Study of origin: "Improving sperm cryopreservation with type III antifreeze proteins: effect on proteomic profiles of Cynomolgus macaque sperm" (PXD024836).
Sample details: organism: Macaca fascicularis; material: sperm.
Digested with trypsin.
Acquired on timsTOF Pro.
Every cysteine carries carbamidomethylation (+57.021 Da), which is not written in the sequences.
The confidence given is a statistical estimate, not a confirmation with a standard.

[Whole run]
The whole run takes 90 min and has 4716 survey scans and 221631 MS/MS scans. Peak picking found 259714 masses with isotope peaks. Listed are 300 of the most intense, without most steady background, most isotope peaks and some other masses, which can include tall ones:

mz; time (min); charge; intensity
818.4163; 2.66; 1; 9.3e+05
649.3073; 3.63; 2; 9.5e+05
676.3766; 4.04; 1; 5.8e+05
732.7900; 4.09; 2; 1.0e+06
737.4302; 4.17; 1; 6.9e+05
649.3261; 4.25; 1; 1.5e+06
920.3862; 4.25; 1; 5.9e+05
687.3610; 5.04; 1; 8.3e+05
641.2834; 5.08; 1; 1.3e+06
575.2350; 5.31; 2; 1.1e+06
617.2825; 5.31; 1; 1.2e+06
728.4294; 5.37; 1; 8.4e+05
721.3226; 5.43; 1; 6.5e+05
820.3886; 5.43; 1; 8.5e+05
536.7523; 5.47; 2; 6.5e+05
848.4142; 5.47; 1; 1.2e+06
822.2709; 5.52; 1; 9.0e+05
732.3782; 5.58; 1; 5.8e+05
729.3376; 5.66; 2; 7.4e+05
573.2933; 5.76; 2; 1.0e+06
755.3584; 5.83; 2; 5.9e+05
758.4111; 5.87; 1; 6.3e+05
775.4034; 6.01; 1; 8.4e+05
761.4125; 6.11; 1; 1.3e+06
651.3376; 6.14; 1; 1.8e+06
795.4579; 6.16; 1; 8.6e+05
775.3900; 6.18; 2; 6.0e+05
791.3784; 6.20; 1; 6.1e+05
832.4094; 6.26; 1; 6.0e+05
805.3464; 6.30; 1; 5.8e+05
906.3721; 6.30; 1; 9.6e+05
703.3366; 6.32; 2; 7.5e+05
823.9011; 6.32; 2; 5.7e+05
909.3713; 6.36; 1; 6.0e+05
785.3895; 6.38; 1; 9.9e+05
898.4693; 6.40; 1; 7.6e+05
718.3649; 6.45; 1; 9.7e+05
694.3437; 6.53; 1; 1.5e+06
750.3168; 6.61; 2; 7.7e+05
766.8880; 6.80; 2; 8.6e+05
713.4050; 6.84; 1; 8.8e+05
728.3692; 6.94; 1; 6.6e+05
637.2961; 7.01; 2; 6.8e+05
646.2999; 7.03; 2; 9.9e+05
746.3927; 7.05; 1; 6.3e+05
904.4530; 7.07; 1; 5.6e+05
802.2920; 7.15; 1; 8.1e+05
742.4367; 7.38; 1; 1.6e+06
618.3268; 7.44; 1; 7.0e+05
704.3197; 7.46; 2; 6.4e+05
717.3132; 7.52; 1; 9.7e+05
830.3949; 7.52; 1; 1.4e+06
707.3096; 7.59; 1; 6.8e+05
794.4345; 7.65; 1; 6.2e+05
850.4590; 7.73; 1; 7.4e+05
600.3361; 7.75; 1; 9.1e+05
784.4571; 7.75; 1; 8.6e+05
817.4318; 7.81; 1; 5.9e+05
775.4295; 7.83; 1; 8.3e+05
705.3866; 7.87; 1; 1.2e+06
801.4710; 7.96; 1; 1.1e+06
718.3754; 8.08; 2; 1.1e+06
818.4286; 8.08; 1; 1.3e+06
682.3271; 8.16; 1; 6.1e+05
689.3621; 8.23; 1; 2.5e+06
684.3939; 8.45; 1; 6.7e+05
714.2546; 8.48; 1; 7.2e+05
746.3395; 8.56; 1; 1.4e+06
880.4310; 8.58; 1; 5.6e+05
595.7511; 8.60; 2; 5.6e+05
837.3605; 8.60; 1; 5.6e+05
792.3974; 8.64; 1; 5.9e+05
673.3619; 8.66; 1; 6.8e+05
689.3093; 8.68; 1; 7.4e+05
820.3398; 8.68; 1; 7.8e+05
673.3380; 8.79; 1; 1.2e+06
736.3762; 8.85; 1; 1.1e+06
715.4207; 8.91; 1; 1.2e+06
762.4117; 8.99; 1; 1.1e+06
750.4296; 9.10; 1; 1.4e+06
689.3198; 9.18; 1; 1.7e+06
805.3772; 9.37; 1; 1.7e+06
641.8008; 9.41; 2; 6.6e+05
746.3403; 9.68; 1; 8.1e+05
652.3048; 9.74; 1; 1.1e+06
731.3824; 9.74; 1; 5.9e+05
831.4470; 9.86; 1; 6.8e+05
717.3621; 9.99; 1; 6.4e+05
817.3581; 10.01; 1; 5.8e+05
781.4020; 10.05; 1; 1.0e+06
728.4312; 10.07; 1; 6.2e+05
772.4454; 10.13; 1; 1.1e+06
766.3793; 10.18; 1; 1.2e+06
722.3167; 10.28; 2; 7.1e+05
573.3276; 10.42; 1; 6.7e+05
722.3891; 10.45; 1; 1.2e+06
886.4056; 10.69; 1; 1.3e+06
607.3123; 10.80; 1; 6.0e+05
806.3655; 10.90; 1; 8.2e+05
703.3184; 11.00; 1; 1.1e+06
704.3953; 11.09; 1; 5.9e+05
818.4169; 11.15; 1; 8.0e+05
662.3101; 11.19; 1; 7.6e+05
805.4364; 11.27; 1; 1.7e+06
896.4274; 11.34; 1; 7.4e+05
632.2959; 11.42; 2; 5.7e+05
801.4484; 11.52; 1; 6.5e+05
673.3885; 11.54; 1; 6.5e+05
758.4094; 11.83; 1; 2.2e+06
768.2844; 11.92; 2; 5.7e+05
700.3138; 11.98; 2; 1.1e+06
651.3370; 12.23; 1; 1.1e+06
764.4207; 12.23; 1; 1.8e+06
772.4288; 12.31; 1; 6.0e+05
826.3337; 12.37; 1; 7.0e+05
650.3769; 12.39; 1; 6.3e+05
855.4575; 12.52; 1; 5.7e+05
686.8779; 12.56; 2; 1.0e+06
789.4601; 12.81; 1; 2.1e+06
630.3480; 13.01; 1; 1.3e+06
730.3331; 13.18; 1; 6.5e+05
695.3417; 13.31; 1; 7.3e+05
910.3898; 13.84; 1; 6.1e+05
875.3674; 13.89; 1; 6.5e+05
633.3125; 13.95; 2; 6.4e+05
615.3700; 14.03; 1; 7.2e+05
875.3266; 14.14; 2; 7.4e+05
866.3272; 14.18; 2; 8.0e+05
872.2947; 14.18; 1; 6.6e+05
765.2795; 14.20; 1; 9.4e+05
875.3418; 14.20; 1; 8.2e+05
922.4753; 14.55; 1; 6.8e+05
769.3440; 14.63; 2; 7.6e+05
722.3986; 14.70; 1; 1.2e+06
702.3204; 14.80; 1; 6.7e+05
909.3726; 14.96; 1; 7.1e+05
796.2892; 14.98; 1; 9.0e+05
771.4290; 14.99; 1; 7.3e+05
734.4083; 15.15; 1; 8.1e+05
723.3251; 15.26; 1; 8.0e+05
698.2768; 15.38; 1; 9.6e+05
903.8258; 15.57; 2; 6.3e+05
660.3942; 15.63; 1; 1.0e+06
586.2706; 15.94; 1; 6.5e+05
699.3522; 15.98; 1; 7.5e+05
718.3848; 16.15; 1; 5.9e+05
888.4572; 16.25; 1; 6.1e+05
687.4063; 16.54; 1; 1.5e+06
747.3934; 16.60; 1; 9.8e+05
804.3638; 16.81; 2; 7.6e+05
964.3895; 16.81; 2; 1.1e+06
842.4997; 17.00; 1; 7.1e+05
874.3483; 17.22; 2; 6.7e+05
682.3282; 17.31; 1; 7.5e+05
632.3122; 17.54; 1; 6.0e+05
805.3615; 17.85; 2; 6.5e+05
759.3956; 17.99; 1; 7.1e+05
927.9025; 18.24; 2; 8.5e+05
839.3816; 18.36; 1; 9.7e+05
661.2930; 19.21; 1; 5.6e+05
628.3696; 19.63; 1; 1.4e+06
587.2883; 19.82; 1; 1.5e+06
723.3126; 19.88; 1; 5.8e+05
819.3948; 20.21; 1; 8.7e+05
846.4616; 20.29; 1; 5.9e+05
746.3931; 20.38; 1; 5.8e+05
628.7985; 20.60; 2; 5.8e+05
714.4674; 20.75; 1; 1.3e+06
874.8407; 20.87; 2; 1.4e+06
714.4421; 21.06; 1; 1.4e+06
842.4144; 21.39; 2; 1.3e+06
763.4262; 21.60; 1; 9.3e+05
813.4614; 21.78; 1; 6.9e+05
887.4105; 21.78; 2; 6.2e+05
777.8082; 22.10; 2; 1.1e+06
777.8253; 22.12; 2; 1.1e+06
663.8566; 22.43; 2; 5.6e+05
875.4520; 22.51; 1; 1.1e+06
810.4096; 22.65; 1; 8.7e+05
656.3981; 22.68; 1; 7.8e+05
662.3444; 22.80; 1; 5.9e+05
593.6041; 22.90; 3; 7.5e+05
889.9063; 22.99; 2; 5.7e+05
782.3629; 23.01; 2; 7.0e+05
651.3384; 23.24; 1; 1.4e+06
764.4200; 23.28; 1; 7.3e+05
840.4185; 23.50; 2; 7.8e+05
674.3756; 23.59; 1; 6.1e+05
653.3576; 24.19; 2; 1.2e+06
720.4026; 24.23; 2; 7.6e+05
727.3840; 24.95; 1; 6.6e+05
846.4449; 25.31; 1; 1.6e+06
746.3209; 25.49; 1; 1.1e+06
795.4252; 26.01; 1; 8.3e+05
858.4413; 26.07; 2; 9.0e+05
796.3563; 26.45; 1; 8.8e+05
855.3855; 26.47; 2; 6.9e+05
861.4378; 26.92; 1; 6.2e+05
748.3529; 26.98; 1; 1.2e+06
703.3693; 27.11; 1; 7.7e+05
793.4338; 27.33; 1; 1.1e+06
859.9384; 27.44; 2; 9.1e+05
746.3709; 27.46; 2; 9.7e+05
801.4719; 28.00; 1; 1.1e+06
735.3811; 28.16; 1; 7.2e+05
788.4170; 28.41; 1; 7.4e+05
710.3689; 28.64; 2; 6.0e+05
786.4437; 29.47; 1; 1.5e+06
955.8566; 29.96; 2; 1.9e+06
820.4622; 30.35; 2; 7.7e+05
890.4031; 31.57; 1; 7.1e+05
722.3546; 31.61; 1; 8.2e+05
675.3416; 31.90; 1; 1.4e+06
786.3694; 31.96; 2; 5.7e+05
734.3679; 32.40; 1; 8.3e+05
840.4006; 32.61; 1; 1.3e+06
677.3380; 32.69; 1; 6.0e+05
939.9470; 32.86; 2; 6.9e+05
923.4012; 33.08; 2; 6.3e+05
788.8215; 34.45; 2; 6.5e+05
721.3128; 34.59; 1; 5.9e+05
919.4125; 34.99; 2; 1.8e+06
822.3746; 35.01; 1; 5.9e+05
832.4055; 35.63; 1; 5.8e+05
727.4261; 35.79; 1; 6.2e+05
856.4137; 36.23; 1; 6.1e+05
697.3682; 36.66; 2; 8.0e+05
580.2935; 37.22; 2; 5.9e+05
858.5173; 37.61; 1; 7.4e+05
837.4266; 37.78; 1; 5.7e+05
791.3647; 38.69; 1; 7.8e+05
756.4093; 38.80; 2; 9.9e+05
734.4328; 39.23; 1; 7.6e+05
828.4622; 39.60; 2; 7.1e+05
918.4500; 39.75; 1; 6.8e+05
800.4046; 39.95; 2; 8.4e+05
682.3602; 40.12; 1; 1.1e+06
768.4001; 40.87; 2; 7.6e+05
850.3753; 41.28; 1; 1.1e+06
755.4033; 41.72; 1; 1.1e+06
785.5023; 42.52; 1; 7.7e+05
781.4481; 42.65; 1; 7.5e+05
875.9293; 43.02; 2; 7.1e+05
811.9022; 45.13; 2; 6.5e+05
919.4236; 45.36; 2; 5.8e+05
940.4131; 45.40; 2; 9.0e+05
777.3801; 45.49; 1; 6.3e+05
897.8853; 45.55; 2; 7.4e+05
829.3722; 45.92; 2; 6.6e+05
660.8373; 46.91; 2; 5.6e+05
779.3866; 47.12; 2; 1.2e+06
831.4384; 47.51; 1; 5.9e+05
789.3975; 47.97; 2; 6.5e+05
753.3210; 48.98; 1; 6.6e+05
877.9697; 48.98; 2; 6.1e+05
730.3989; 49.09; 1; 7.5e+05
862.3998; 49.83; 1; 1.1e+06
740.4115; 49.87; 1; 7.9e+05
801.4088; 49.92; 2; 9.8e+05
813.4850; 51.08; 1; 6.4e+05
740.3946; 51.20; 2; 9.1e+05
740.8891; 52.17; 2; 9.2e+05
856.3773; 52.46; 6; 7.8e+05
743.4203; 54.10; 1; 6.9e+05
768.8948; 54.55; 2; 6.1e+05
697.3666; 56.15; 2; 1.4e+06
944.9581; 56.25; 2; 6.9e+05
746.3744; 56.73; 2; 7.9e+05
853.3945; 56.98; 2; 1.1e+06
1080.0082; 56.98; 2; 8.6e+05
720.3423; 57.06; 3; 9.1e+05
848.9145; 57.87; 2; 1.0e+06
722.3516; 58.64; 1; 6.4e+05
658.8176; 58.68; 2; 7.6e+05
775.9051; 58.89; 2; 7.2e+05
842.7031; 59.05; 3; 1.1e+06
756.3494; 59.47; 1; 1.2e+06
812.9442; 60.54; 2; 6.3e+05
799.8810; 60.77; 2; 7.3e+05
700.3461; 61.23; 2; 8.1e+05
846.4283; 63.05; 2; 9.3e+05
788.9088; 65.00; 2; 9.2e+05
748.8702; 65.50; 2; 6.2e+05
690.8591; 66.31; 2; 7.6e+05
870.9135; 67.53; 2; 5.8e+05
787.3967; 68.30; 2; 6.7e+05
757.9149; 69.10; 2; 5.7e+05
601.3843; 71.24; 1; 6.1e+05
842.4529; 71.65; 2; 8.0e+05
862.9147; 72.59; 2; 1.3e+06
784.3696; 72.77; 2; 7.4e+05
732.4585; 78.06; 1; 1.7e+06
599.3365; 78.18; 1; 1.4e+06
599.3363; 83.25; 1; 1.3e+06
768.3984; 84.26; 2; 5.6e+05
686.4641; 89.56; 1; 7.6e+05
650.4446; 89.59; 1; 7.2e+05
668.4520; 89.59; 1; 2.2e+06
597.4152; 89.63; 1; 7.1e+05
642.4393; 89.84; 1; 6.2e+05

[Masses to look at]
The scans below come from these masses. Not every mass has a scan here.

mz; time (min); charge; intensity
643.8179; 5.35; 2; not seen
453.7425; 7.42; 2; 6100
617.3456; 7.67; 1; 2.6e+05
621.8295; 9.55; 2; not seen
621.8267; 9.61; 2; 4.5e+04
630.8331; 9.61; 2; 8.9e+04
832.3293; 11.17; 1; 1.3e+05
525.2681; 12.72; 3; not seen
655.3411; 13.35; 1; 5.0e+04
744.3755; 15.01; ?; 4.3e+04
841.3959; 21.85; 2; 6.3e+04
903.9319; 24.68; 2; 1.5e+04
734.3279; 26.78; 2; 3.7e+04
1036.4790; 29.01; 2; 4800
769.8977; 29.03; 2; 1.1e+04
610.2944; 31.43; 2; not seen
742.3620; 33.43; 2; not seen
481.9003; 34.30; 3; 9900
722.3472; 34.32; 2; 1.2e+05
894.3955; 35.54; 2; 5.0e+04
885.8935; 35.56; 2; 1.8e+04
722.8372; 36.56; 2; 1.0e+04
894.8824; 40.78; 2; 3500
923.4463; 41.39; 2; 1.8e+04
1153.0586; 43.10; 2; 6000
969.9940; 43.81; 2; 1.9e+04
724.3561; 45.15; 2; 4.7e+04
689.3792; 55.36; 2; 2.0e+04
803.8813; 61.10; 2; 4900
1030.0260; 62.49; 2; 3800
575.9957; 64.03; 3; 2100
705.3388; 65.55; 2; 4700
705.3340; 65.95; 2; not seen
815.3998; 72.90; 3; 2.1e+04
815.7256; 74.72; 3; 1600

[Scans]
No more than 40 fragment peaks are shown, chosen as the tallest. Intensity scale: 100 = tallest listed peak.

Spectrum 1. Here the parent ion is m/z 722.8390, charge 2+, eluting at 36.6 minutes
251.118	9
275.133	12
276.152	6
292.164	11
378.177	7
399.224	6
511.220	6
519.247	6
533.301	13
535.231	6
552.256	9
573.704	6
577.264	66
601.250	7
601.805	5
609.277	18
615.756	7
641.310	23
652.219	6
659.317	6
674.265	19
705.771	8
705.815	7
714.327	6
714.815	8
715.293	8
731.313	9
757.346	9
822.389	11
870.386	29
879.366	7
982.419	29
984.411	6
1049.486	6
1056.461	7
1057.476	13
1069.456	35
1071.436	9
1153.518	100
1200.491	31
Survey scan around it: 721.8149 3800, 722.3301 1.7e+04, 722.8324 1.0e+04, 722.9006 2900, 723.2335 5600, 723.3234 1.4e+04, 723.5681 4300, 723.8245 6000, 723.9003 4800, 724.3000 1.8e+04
Best candidate: YKPWNFGQ(deam)FEK [probable]
Peak annotations:
1153.518  y9+
577.264  y9++
870.386  y7+
641.310  y10++
609.277  y5+
275.133  b2-NH3+
292.164  b2+
552.256  y4+
1056.461  y8+
535.231  y4-NH3+
276.152  y2+
714.327  precursor-NH3++

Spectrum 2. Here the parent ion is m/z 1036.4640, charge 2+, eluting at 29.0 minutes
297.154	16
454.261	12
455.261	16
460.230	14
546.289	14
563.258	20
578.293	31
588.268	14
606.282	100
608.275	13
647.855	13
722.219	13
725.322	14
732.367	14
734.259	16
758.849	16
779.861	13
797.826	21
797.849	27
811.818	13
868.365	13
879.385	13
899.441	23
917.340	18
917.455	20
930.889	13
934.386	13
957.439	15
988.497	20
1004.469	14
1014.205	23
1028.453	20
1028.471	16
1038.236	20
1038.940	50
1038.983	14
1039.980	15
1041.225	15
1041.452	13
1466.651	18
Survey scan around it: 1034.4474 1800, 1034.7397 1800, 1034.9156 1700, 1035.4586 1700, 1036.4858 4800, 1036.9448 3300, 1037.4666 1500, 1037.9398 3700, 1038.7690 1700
Best candidate: SAVGYQPTLATDM(ox)GTMQER [likely]; SAVGYQPTLATDMGTM(ox)QER [unlikely]
Peak annotations for the first candidate:
606.282  b6+
797.849  y14++
899.441  b9-H2O+
563.258  y4+
988.497  b10+
917.455  b9+
1466.651  y13+
297.154  b4-H2O+
957.439  y17++
588.268  b6-H2O+
1004.469  precursor-CH4SO++
725.322  y13-NH3++
879.385  y15++
868.365  y7+

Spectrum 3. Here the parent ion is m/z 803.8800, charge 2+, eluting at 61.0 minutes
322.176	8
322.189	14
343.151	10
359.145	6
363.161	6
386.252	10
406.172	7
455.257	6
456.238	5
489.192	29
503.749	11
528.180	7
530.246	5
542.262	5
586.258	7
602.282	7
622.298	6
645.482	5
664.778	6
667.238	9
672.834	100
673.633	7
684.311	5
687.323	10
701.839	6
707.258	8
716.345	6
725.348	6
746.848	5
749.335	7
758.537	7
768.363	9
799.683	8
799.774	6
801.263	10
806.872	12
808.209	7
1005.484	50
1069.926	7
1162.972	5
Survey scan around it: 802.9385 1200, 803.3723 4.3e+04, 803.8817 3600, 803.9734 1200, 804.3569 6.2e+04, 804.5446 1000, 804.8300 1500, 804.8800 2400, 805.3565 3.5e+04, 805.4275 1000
Best candidate: FDPEIPKDDLDFR [possible]
Peak annotations:
672.834  y11++
1005.484  y8+
489.192  b4+
322.189  y2+
602.282  b5+
684.311  internal PKDDLD

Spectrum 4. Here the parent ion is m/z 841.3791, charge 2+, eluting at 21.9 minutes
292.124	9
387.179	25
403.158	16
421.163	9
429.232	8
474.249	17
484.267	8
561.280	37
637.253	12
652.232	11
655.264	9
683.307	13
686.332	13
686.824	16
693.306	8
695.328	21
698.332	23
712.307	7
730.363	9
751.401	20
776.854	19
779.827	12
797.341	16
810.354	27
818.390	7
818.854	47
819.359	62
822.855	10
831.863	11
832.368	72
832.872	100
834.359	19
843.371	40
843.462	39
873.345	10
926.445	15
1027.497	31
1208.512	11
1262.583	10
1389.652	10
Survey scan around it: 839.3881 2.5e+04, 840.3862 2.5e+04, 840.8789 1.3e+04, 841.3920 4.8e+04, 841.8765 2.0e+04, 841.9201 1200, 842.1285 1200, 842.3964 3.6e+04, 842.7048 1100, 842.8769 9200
Best candidate: EYQSFTDLHSPTEK [confident]
Peak annotations:
832.872  precursor-NH3++
832.368  precursor-H2O++
561.280  y5+
1027.497  y9+
698.332  y6+
695.328  y12++
776.854  y13++
474.249  y4+
686.824  y12-NH3++
403.158  b3-H2O+
926.445  y8+
686.332  y12-H2O++
637.253  b5-H2O+
1208.512  b10+
1389.652  y12+
421.163  b3+
655.264  b5+
292.124  internal YQ

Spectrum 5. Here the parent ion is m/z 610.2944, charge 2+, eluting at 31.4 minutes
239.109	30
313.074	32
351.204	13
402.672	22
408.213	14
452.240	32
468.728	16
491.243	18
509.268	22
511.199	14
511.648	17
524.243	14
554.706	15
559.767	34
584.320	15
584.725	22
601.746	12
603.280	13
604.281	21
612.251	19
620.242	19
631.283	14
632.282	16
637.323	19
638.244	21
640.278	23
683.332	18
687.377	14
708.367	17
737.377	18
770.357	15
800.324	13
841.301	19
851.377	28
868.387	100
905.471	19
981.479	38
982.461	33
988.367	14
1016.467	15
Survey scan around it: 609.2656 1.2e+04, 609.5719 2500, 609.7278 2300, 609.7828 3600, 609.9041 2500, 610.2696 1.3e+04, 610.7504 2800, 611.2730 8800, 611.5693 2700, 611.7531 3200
Best candidate: THICAGASAFGK [confident]
Peak annotations:
868.387  y9+
981.479  y10+
559.767  y11++
239.109  b2+
851.377  b9-H2O+
640.278  b6+
509.268  y5+
637.323  y7+
491.243  y10++
708.367  y8+
1016.467  b10+
351.204  y3+

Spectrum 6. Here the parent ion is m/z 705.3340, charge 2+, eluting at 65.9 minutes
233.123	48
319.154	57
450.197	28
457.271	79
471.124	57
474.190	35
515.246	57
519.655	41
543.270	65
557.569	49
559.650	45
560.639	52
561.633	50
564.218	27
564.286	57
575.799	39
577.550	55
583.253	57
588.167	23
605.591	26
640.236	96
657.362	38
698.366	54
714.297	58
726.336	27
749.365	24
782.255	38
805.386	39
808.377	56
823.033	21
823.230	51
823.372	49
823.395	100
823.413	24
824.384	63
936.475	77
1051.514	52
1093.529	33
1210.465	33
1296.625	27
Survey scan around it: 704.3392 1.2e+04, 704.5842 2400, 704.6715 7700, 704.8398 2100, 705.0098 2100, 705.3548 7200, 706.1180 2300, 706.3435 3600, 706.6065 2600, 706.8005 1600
Best candidate: DFPNLPYLMDGK [probable]
Peak annotations:
823.395  y7+
936.475  y8+
319.154  y3+
805.386  y7-H2O+
474.190  b4+
450.197  y4+
726.336  y6+

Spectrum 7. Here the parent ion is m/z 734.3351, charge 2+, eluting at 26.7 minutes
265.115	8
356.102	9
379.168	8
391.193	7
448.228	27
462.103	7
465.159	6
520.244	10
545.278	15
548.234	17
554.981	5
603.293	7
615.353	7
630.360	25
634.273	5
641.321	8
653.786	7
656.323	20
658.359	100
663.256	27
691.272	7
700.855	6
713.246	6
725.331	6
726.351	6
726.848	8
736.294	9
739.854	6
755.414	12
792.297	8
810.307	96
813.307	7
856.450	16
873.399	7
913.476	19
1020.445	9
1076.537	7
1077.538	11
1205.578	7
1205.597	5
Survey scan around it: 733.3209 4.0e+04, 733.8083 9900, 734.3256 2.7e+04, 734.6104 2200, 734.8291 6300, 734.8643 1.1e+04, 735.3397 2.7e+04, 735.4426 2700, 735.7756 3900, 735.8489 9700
Best candidate: PHVNPLPTGYEDE [confident]
Peak annotations:
658.359  b6+
810.307  y7+
448.228  b4+
663.256  internal PTGYED
913.476  b9+
856.450  b8+
545.278  b5+
755.414  b7+
1020.445  y9+
792.297  y7-H2O+
1076.537  b10+
603.293  b11++
713.246  y6+
465.159  internal GYED
725.331  precursor-H2O++
1205.597  b11+

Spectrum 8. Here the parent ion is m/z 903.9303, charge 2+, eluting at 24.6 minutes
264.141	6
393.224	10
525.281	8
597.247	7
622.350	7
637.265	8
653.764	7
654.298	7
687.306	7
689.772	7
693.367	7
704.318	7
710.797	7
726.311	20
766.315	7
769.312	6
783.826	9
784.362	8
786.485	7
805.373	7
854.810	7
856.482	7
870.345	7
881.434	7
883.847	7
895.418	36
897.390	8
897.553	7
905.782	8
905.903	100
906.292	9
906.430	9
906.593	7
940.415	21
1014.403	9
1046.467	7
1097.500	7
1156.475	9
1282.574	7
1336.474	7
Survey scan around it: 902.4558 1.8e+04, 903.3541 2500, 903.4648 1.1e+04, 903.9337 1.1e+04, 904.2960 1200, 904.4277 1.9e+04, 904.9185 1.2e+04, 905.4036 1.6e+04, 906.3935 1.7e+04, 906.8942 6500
Best candidate: KPAPMPAEPFDNTTYK [possible]
Peak annotations:
895.418  precursor-NH3++
525.281  b5+
693.367  b7+
1097.500  y9-NH3+
622.350  b6+
1282.574  y11+

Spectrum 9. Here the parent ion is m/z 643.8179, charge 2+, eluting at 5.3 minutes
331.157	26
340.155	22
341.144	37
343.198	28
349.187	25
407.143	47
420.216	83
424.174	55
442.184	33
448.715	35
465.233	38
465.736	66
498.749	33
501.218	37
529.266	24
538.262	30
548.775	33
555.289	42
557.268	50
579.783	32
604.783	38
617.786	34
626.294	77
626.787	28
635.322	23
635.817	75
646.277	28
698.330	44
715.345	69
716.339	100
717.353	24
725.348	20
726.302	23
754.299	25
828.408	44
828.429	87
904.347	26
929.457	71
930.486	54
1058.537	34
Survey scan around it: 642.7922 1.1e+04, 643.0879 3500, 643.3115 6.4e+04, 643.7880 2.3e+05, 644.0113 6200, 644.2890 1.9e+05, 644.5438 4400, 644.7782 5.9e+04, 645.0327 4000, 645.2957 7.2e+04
Best candidate: QTQTLASHASSR [probable]
Peak annotations:
828.429  y8+
420.216  y4+
626.294  y6-H2O+
929.457  y9+
715.345  y7+
557.268  y5+
698.330  y7-NH3+
465.233  y9++
341.144  b3-NH3+
442.184  b4-NH3+
579.783  y11++
343.198  internal QTL
331.157  internal TQT
349.187  y3+
529.266  y10++
635.322  precursor-NH3++
340.155  b3-H2O+

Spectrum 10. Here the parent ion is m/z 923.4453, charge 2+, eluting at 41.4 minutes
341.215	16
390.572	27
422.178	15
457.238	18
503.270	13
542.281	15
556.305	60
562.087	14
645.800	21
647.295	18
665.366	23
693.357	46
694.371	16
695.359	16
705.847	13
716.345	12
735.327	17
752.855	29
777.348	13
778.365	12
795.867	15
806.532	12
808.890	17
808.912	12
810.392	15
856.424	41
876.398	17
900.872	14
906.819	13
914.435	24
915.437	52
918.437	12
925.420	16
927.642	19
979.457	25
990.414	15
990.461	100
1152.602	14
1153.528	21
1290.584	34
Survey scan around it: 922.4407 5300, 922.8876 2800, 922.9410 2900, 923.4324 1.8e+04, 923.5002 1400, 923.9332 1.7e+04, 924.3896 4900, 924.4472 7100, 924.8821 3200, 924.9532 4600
Best candidate: TQINVHYGGVQNLCSR [probable]
Peak annotations:
990.461  y9+
556.305  b5+
915.437  y8-H2O+
693.357  b6+
856.424  b7+
1290.584  y11+
914.435  precursor-H2O++
665.366  a6+
645.800  y11++
1153.528  y10+
457.238  b4+
422.178  y3+
777.348  y6+
808.912  y14++

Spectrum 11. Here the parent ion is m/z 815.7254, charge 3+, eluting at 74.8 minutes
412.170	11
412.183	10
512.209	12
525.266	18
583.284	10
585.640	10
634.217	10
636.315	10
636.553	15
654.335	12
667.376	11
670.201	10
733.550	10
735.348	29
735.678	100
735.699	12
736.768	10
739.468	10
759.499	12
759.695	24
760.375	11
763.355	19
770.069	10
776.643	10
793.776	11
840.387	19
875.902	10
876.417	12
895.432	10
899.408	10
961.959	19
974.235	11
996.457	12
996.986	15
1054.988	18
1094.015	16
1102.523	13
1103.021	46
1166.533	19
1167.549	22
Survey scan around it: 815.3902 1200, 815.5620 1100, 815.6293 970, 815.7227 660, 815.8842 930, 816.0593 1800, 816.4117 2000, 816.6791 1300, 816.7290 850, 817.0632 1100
Best candidate: LGAPDAGLAEYLFDIHSLGNEN(deam)K [unlikely]; LGAPDAGLAEYLFDIHSLGN(deam)ENK [unlikely]
Peak annotations for the first candidate:
735.348  y20+++
1166.533  y22++
840.387  y14++
961.959  b19-H2O++
525.266  b6+
1094.015  y20-NH3++
1102.523  y20++
996.457  y18++
899.408  y8+
895.432  b10+
875.902  y15++

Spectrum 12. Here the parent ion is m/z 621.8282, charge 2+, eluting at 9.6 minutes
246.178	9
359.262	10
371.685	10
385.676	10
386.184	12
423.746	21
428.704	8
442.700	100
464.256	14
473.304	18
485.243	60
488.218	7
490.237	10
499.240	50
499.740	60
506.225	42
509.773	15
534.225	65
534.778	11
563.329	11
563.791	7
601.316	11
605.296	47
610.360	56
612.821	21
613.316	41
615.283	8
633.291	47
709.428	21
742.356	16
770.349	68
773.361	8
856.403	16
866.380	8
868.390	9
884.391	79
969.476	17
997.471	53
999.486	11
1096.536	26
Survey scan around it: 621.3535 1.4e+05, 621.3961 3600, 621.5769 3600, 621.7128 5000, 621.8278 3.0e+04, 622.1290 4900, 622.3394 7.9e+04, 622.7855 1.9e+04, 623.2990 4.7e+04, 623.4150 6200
Best candidate: (pyro)-ELGDHVHNLVK [likely]
Peak annotations:
442.700  b8++
884.391  b8+
770.349  b7+
534.225  b5+
499.740  b9++ iso1
610.360  y5+
997.471  b9+
499.240  b9++
605.296  a6+
633.291  b6+
613.316  precursor-NH3++
1096.536  b10+
612.821  precursor-H2O++
423.746  y7++
709.428  y6+
473.304  y4+
969.476  a9+
742.356  a7+
509.773  y9++
464.256  internal VHNL
490.237  b9-H2O++
385.676  b7++
359.262  y3+
246.178  y2+
615.283  b6-H2O+
866.380  b8-H2O+

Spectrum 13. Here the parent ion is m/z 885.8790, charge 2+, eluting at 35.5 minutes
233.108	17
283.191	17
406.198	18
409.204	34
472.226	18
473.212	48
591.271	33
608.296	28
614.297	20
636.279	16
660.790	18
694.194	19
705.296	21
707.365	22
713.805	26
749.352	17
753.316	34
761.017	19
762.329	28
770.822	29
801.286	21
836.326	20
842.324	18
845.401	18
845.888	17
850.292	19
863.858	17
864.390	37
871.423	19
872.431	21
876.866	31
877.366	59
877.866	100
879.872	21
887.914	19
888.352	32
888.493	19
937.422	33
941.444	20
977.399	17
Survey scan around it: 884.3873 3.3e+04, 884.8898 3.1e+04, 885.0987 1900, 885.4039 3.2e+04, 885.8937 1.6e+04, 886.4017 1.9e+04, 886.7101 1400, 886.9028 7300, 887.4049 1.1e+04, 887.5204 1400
Best candidate: MVNQN(-nh3)TYDDVAQDFK [unlikely]; MVN(-nh3)QNTYDDVAQDFK [unlikely]; MVNQ(-nh3)NTYDDVAQDFK [unlikely]
Peak annotations for the first candidate:
877.866  precursor-NH3++ iso1
877.366  precursor-NH3++
473.212  b4+
409.204  y3+
937.422  y8+
591.271  y5-NH3+
876.866  precursor-H2O++
770.822  y13++
608.296  y5+
713.805  y12++
707.365  y6+
705.296  y12-NH3++

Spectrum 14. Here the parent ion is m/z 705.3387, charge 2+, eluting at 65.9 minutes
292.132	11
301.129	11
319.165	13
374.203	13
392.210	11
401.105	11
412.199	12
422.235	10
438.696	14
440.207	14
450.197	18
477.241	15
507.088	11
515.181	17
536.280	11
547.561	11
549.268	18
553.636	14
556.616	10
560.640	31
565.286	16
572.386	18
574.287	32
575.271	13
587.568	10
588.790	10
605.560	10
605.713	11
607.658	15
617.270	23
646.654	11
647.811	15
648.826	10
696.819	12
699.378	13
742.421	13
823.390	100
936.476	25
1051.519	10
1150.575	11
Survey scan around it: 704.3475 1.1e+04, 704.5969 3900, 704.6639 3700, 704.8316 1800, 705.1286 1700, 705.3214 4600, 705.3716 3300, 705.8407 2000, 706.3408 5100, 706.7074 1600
The same precursor as scan 6 and at about the same time. Shared peaks include scan 6's y4+, y7+ and y8+.
Best candidate: DFPNLPYLMDGK [probable]
Peak annotations:
823.390  y7+
574.287  y10++
936.476  y8+
450.197  y4+
565.286  y10-H2O++
374.203  internal LPY
696.819  precursor-NH3++
412.199  y7++
422.235  internal PNLP

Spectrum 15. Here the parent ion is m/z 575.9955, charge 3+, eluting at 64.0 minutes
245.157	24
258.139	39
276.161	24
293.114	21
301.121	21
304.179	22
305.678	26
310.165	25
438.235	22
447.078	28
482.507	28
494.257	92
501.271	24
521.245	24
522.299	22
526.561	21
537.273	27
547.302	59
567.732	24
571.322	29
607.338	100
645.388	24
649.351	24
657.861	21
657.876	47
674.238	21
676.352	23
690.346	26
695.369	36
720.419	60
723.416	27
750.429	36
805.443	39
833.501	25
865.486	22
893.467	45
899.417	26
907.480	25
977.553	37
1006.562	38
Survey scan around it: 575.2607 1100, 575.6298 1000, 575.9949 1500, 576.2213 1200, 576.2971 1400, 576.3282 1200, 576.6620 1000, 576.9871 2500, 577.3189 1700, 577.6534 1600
Best candidate: VQALHSLGSLLIFAEK [probable]
Peak annotations:
607.338  y5+
494.257  y4+
720.419  y6+
657.876  y12++
893.467  b9+
805.443  y15-NH3++
258.139  y2-H2O+
1006.562  b10+
977.553  y9+
310.165  b6-NH3++
833.501  y7+
649.351  y12-NH3++
304.179  y5++
438.235  b9-H2O++

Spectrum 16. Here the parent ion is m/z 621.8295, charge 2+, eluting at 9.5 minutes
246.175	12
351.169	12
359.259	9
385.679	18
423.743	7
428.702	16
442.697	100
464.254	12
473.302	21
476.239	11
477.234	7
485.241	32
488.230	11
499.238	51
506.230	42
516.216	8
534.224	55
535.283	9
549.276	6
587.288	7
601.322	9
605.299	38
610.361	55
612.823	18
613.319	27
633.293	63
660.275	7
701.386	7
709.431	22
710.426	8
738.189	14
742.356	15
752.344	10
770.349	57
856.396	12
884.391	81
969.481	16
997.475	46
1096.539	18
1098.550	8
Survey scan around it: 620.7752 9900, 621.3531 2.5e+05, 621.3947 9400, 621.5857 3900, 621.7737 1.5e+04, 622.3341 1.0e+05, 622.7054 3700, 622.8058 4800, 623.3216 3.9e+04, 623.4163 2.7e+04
Best candidate: (pyro)-ELGDHVHNLVK [likely]
Peak annotations:
442.697  b8++
884.391  b8+
633.293  b6+
770.349  b7+
534.224  b5+
610.361  y5+
499.238  b9++
997.475  b9+
506.230  a5+
605.299  a6+
613.319  precursor-NH3++
709.431  y6+
473.302  y4+
1096.539  b10+
612.823  precursor-H2O++
385.679  b7++
969.481  a9+
742.356  a7+
464.254  internal VHNL
856.396  a8+
246.175  y2+
488.230  internal HVHN
752.344  b7-H2O+
359.259  y3+
516.216  b5-H2O+
423.743  y7++

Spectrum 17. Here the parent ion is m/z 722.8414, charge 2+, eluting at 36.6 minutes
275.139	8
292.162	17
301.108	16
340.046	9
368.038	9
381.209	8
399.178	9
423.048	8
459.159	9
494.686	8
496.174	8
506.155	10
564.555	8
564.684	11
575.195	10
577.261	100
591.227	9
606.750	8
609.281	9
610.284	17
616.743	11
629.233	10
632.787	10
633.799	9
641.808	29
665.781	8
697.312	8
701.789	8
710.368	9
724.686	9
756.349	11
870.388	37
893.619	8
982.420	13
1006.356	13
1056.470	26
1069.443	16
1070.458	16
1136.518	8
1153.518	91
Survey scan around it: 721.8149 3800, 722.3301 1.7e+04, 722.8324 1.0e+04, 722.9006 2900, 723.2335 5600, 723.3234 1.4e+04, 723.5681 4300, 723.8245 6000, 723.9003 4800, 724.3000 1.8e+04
Same precursor as scan 1 and at about the same time. Shared peaks include that scan's b2+, y5+, y7+, y8+, y9+ and y9++.
Best candidate: YKPWNFGQ(deam)FEK [probable]
Peak annotations:
577.261  y9++
1153.518  y9+
870.388  y7+
1056.470  y8+
292.162  b2+
756.349  y6+
609.281  y5+
275.139  b2-NH3+

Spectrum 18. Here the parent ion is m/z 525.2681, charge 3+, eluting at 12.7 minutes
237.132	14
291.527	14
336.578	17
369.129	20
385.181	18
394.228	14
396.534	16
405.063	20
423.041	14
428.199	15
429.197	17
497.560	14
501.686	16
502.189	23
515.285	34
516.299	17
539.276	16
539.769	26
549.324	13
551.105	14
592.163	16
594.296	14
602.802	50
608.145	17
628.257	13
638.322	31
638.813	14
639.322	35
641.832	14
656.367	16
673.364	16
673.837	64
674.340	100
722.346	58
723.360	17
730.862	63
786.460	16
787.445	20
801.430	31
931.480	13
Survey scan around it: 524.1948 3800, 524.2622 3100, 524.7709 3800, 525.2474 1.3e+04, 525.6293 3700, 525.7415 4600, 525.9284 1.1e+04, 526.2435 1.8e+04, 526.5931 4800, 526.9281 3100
Best candidate: INAAQEEFRPAATR [probable]
Peak annotations:
674.340  y12++ iso1
673.837  y12++
730.862  y13++
722.346  y13-NH3++
602.802  y10++
515.285  y5+
638.322  y11++
801.430  y7-NH3+
385.181  internal NAAQ
594.296  y10-NH3++

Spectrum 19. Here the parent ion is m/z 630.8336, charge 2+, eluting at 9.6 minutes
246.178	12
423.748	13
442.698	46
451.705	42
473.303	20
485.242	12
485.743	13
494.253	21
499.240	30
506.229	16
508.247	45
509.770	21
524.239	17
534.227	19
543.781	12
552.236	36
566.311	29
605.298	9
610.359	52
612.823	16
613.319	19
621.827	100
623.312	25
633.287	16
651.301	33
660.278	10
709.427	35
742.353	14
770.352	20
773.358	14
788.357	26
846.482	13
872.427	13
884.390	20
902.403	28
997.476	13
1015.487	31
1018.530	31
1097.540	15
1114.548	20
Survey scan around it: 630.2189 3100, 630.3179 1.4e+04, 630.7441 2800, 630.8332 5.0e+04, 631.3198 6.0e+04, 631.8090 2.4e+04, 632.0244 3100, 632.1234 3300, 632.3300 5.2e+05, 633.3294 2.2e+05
Best candidate: ELGDHVHNLVK [confident]
Peak annotations:
621.827  precursor-H2O++
610.359  y5+
442.698  b8-H2O++
508.247  b9++
451.705  b8++
552.236  b5+
709.427  y6+
651.301  b6+
1015.487  b9+
1018.530  y9+
499.240  b9-H2O++
566.311  y10++
902.403  b8+
788.357  b7+
623.312  a6+
509.770  y9++
770.352  b7-H2O+
1114.548  b10+
884.390  b8-H2O+
473.303  y4+
534.227  b5-H2O+
524.239  a5+
633.287  b6-H2O+
423.748  y7++
846.482  y7+
997.476  b9-H2O+
246.178  y2+

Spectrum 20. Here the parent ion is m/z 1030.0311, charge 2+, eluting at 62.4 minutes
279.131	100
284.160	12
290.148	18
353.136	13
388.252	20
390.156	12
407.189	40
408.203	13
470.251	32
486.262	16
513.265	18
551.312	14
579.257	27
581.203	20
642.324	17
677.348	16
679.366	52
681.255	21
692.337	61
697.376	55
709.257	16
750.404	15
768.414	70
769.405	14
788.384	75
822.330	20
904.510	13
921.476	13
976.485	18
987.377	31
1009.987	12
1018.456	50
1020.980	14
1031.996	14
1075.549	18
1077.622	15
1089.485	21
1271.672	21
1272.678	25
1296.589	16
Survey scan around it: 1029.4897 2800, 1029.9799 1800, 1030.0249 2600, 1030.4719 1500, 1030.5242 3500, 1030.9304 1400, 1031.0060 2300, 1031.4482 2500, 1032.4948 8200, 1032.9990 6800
Best candidate: AFALQEQPVVNAVIDDTTK [probable]
Peak annotations:
788.384  b7+
692.337  y6+
579.257  y5+
1272.678  y12+ iso1
1271.672  y12+
290.148  b3+
976.485  y9+
1075.549  y10+
642.324  b6-H2O+

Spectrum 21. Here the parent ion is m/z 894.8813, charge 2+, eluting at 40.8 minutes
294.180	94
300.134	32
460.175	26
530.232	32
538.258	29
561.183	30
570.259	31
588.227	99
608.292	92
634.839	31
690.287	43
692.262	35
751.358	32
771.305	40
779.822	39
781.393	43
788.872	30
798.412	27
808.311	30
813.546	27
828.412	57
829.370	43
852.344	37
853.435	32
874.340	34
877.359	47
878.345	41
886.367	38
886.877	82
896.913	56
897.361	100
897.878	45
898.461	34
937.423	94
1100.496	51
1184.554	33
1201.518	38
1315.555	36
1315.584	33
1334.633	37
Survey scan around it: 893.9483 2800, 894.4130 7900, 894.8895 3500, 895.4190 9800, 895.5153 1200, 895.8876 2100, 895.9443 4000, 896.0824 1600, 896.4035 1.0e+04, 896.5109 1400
Best candidate: MVN(deam)QNTYDDVAQDFK [likely]; MVNQ(deam)NTYDDVAQDFK [unlikely]; MVNQN(deam)TYDDVAQDFK [unlikely]
Peak annotations for the first candidate:
294.180  y2+
937.423  y8+
608.292  y5+
1100.496  y9+
829.370  y14++
771.305  y13-NH3++
779.822  y13++
1201.518  y10+
886.367  precursor-NH3++
852.344  b7+
1315.584  y11+

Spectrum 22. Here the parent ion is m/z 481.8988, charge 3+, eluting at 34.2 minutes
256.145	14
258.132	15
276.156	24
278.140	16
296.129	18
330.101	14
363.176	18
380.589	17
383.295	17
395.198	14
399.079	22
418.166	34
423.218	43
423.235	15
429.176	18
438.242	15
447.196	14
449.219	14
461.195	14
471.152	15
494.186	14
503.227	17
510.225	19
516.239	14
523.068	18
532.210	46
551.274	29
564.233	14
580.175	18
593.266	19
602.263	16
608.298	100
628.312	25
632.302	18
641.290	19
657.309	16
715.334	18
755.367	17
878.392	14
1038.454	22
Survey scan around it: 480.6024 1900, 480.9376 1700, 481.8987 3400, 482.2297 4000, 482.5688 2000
Compared with scan 1, the neutral mass is about 0.99 Da lighter. Recurring here: scan 1's y2+. Shifted by that mass: that scan's y4+ to 551.274, y5+ to 608.298.
Best candidate: YKPWNFGQFEK [confident]
Peak annotations:
608.298  y5+
423.218  y3+
551.274  y4+
276.156  y2+
1038.454  y8-NH3+
632.302  y10-NH3++
755.367  y6+
602.263  internal PWNFG
447.196  internal NFGQ

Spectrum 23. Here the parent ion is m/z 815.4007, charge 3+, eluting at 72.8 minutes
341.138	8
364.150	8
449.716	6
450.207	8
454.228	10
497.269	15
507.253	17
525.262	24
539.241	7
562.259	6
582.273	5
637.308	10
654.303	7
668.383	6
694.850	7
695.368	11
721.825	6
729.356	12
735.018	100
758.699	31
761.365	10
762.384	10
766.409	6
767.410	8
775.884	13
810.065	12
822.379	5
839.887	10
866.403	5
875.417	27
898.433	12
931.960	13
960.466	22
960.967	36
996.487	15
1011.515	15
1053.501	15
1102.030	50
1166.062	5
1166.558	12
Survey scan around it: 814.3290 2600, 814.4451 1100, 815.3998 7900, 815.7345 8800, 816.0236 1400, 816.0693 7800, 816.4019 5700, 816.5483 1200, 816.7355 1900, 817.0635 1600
Best candidate: LGAPDAGLAEYLFDIHSLGNENK [confident]
Peak annotations:
735.018  y20+++
1102.030  y20++
960.967  y17++ iso1
758.699  y21+++
875.417  y15++
525.262  b6+
960.466  y17++
507.253  b6-H2O+
1053.501  y19++
1011.515  y9+
497.269  a6+
931.960  y16++
1166.558  y22++ iso1
898.433  y8+
695.368  b8+
761.365  y7+
454.228  b5+
637.308  y11++
364.150  internal AEY
449.716  y8++
766.409  b9+
866.403  y15-H2O++
1166.062  y22++

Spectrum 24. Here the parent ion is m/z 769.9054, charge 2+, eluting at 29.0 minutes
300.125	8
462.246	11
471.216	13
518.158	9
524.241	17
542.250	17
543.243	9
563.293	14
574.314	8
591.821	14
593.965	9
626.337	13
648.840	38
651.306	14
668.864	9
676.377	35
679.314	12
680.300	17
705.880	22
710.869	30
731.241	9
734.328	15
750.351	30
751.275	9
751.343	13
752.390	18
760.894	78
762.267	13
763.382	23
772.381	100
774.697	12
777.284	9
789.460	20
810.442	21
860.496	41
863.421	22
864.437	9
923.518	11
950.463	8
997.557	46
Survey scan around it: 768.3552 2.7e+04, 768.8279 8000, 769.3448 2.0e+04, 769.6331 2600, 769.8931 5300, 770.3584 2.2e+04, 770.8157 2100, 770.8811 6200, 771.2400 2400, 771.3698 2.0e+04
Best candidate: EINNAHAILTDISK [confident]
Peak annotations:
760.894  precursor-H2O++
997.557  y9+
860.496  y8+
648.840  y12++
676.377  y6+
750.351  b7+
863.421  b8+
789.460  y7+
542.250  b5+
524.241  b5-H2O+
591.821  y11++
563.293  y5+
471.216  b4+
679.314  b6+
462.246  y4+
300.125  internal NNA

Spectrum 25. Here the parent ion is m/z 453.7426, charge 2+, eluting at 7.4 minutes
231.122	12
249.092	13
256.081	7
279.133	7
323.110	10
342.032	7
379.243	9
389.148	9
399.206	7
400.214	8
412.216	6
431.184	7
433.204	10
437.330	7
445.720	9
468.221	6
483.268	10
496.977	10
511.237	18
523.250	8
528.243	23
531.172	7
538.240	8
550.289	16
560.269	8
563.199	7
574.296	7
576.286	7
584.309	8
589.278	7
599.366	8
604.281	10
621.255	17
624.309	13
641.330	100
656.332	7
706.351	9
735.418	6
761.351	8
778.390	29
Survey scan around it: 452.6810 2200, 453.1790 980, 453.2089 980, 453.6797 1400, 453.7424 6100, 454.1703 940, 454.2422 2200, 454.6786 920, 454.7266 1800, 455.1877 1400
Best candidate: KHLESHR [probable]
Peak annotations:
641.330  y5+
778.390  y6+
528.243  y4+
624.309  y5-NH3+
379.243  b3+
761.351  y6-NH3+
399.206  y3+

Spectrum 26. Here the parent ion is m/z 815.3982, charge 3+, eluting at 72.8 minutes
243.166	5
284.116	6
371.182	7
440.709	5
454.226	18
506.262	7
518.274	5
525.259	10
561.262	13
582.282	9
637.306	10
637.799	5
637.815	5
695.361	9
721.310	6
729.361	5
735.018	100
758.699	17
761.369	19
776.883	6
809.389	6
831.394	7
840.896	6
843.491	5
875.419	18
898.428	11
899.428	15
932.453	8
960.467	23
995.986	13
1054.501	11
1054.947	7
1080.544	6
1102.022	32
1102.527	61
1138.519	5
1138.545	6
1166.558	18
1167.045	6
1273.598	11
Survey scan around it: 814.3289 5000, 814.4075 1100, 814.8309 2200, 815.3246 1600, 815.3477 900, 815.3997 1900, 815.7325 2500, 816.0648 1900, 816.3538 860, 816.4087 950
The same precursor as scan 23 and at about the same time. The peaks in common include that scan's y7+, y8+, y11++, y15++, y17++, y20++, y20+++ and y21+++.
Best candidate: LGAPDAGLAEYLFDIHSLGNENK [probable]
Peak annotations:
735.018  y20+++
1102.527  y20++ iso1
1102.022  y20++
960.467  y17++
761.369  y7+
875.419  y15++
454.226  b5+
758.699  y21+++
995.986  y18++
561.262  y5+
898.428  y8+
1273.598  y11+
525.259  b6+
637.306  y11++
582.282  b7+
695.361  b8+
506.262  y9++
831.394  y14-NH3++
809.389  precursor-H2O+++
440.709  y8-H2O++

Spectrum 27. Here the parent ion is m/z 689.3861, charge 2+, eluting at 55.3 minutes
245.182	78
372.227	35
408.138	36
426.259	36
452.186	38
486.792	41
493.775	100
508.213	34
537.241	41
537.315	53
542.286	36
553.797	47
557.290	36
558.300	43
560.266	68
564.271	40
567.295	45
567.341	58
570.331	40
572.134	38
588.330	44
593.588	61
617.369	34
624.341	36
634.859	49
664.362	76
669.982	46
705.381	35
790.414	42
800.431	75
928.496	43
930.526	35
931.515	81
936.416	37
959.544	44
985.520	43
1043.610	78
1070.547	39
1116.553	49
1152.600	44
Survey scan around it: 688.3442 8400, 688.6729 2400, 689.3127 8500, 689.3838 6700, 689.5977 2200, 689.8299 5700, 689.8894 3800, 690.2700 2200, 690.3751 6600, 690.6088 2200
Best candidate: K(carb)YLEKPVTMLL [unlikely]
Peak annotations:
1043.610  y9+
245.182  y2+
560.266  b4-NH3+
1116.553  b9-NH3+
567.295  b9++
985.520  b8-NH3+
705.381  b5+
930.526  y8+

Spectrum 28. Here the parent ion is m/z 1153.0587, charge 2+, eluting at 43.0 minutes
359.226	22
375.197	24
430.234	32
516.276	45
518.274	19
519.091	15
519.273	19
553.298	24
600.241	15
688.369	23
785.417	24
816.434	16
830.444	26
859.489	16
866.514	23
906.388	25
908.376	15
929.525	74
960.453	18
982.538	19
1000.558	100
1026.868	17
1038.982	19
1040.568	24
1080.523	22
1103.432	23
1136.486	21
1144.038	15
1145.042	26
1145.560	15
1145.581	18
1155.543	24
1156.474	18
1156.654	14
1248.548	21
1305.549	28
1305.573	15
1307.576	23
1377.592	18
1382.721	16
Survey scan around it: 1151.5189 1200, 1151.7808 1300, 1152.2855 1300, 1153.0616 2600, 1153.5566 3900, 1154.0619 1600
Best candidate: VSSLSLTQLAGPSSATCEPGAGSK [probable]
Peak annotations:
1000.558  b10+
929.525  b9+
516.276  y6+
906.388  y9+
1040.568  b11-NH3+
1248.548  y13+
982.538  b10-H2O+
1382.721  b15-NH3+
816.434  b8+
1144.038  precursor-H2O++
1305.573  y14+

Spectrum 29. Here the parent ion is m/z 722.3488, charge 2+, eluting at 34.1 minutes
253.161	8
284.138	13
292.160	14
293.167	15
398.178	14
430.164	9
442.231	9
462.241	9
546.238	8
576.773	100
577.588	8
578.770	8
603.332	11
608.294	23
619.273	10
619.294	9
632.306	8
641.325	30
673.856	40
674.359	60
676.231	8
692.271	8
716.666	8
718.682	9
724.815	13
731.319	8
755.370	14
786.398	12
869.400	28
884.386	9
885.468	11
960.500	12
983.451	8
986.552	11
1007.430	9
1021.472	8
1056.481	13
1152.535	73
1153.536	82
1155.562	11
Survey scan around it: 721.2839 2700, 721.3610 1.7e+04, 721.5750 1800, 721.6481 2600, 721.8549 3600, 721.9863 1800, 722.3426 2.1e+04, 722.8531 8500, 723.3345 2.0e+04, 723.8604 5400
Relative to scan 1, the neutral mass is about 0.98 Da lighter. Shared peaks include scan 1's b2+. Shifted by that mass, divided by the ion's charge: scan 1's y5+ to 608.294, y7+ to 869.400, y9+ to 1152.535, y9++ to 576.773.
Best candidate: YKPWNFGQFEK [confident]
Peak annotations:
576.773  y9++
1153.536  y9+ iso1
1152.535  y9+
869.400  y7+
608.294  y5+
755.370  y6+
292.160  b2+
398.178  internal PWN
1021.472  b8+
632.306  y10-NH3++

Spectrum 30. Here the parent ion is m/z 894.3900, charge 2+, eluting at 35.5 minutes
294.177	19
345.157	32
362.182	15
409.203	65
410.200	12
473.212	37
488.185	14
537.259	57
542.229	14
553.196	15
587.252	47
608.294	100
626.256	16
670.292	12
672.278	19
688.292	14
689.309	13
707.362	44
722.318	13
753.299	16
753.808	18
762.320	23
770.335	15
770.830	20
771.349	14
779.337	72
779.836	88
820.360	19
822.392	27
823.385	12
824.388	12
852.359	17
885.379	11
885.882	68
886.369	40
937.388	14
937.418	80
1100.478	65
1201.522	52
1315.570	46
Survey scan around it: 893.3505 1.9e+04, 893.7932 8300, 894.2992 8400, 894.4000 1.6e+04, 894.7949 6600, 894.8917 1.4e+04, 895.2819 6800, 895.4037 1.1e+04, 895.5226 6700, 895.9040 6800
Best candidate: MVNQNTYDDVAQDFK [confident]
Peak annotations:
608.294  y5+
779.836  y13++ iso1
937.418  y8+
779.337  y13++
885.882  precursor-NH3++
1100.478  y9+
409.203  y3+
537.259  y4+
1201.522  y10+
587.252  b5+
1315.570  y11+
707.362  y6+
473.212  b4+
345.157  b3+
822.392  y7+
770.830  y13-NH3++
820.360  y14-NH3++
294.177  y2+
770.335  y13-H2O++
542.229  y9-NH3++
688.292  b6+
722.318  y12++
670.292  b6-H2O+
885.379  precursor-H2O++

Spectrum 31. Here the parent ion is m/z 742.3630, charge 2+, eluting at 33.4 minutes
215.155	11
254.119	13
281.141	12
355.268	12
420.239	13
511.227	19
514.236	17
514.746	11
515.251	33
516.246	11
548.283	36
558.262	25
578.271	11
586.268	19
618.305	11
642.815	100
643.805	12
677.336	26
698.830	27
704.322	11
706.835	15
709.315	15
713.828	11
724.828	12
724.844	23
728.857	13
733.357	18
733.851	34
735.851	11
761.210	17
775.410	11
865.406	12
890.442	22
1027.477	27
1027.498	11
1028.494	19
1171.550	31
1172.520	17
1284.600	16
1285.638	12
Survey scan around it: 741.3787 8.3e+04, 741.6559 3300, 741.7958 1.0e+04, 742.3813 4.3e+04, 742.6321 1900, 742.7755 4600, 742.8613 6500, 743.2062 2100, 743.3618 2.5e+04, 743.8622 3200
Best candidate: AQLGSHDVQEMLR [confident]
Peak annotations:
642.815  y11++
548.283  y4+
733.851  precursor-NH3++
1171.550  y10+
890.442  y7+
733.357  precursor-H2O++
709.315  b7+
775.410  y6+
1027.498  y8+

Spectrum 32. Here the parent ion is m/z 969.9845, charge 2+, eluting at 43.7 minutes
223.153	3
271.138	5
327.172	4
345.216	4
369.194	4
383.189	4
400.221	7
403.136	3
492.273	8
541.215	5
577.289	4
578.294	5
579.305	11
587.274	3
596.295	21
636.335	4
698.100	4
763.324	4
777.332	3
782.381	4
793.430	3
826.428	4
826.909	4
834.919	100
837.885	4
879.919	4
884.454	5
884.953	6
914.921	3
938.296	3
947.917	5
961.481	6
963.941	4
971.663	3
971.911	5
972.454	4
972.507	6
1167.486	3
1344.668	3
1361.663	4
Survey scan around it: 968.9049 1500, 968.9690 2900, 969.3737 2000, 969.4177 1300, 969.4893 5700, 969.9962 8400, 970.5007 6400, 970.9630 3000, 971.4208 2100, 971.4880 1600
Best candidate: GNVPVEGQTTYTISFTPK [probable]
Peak annotations:
834.919  y15++
596.295  b6+
579.305  y5+
492.273  y4+
884.953  y16++ iso1
961.481  precursor-NH3++
271.138  b3+
578.294  b6-H2O+
884.454  y16++
345.216  y3+
383.189  internal PVEG
793.430  y7+

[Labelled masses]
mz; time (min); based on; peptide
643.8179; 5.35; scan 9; QTQTLASHASSR
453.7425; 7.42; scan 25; KHLESHR
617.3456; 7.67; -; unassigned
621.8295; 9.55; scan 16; (pyro)-ELGDHVHNLVK (uncertain)
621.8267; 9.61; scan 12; (pyro)-ELGDHVHNLVK (uncertain)
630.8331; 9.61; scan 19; ELGDHVHNLVK
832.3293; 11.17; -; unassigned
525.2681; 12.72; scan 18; INAAQEEFRPAATR
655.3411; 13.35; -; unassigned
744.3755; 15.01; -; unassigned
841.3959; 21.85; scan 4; EYQSFTDLHSPTEK
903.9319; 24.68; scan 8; KPAPMPAEPFDNTTYK (uncertain)
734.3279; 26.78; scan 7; PHVNPLPTGYEDE
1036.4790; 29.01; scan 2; SAVGYQPTLATDM(ox)GTMQER (site uncertain)
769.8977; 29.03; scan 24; EINNAHAILTDISK
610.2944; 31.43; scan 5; THICAGASAFGK
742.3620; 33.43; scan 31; AQLGSHDVQEMLR
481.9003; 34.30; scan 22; YKPWNFGQFEK
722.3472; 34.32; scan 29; YKPWNFGQFEK
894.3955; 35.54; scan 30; MVNQNTYDDVAQDFK
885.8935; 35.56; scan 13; MVNQN(-nh3)TYDDVAQDFK (only a guess)
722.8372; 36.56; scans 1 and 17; YKPWNFGQ(deam)FEK
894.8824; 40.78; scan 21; MVN(deam)QNTYDDVAQDFK (site uncertain)
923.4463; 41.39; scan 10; TQINVHYGGVQNLCSR
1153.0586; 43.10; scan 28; VSSLSLTQLAGPSSATCEPGAGSK
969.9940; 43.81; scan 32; GNVPVEGQTTYTISFTPK
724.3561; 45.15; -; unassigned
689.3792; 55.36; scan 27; K(carb)YLEKPVTMLL (only a guess)
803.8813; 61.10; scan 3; FDPEIPKDDLDFR (uncertain)
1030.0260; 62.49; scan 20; AFALQEQPVVNAVIDDTTK
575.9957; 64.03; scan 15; VQALHSLGSLLIFAEK
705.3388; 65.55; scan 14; DFPNLPYLMDGK
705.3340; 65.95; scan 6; DFPNLPYLMDGK
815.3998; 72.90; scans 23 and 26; LGAPDAGLAEYLFDIHSLGNENK
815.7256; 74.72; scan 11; LGAPDAGLAEYLFDIHSLGNEN(deam)K (only a guess)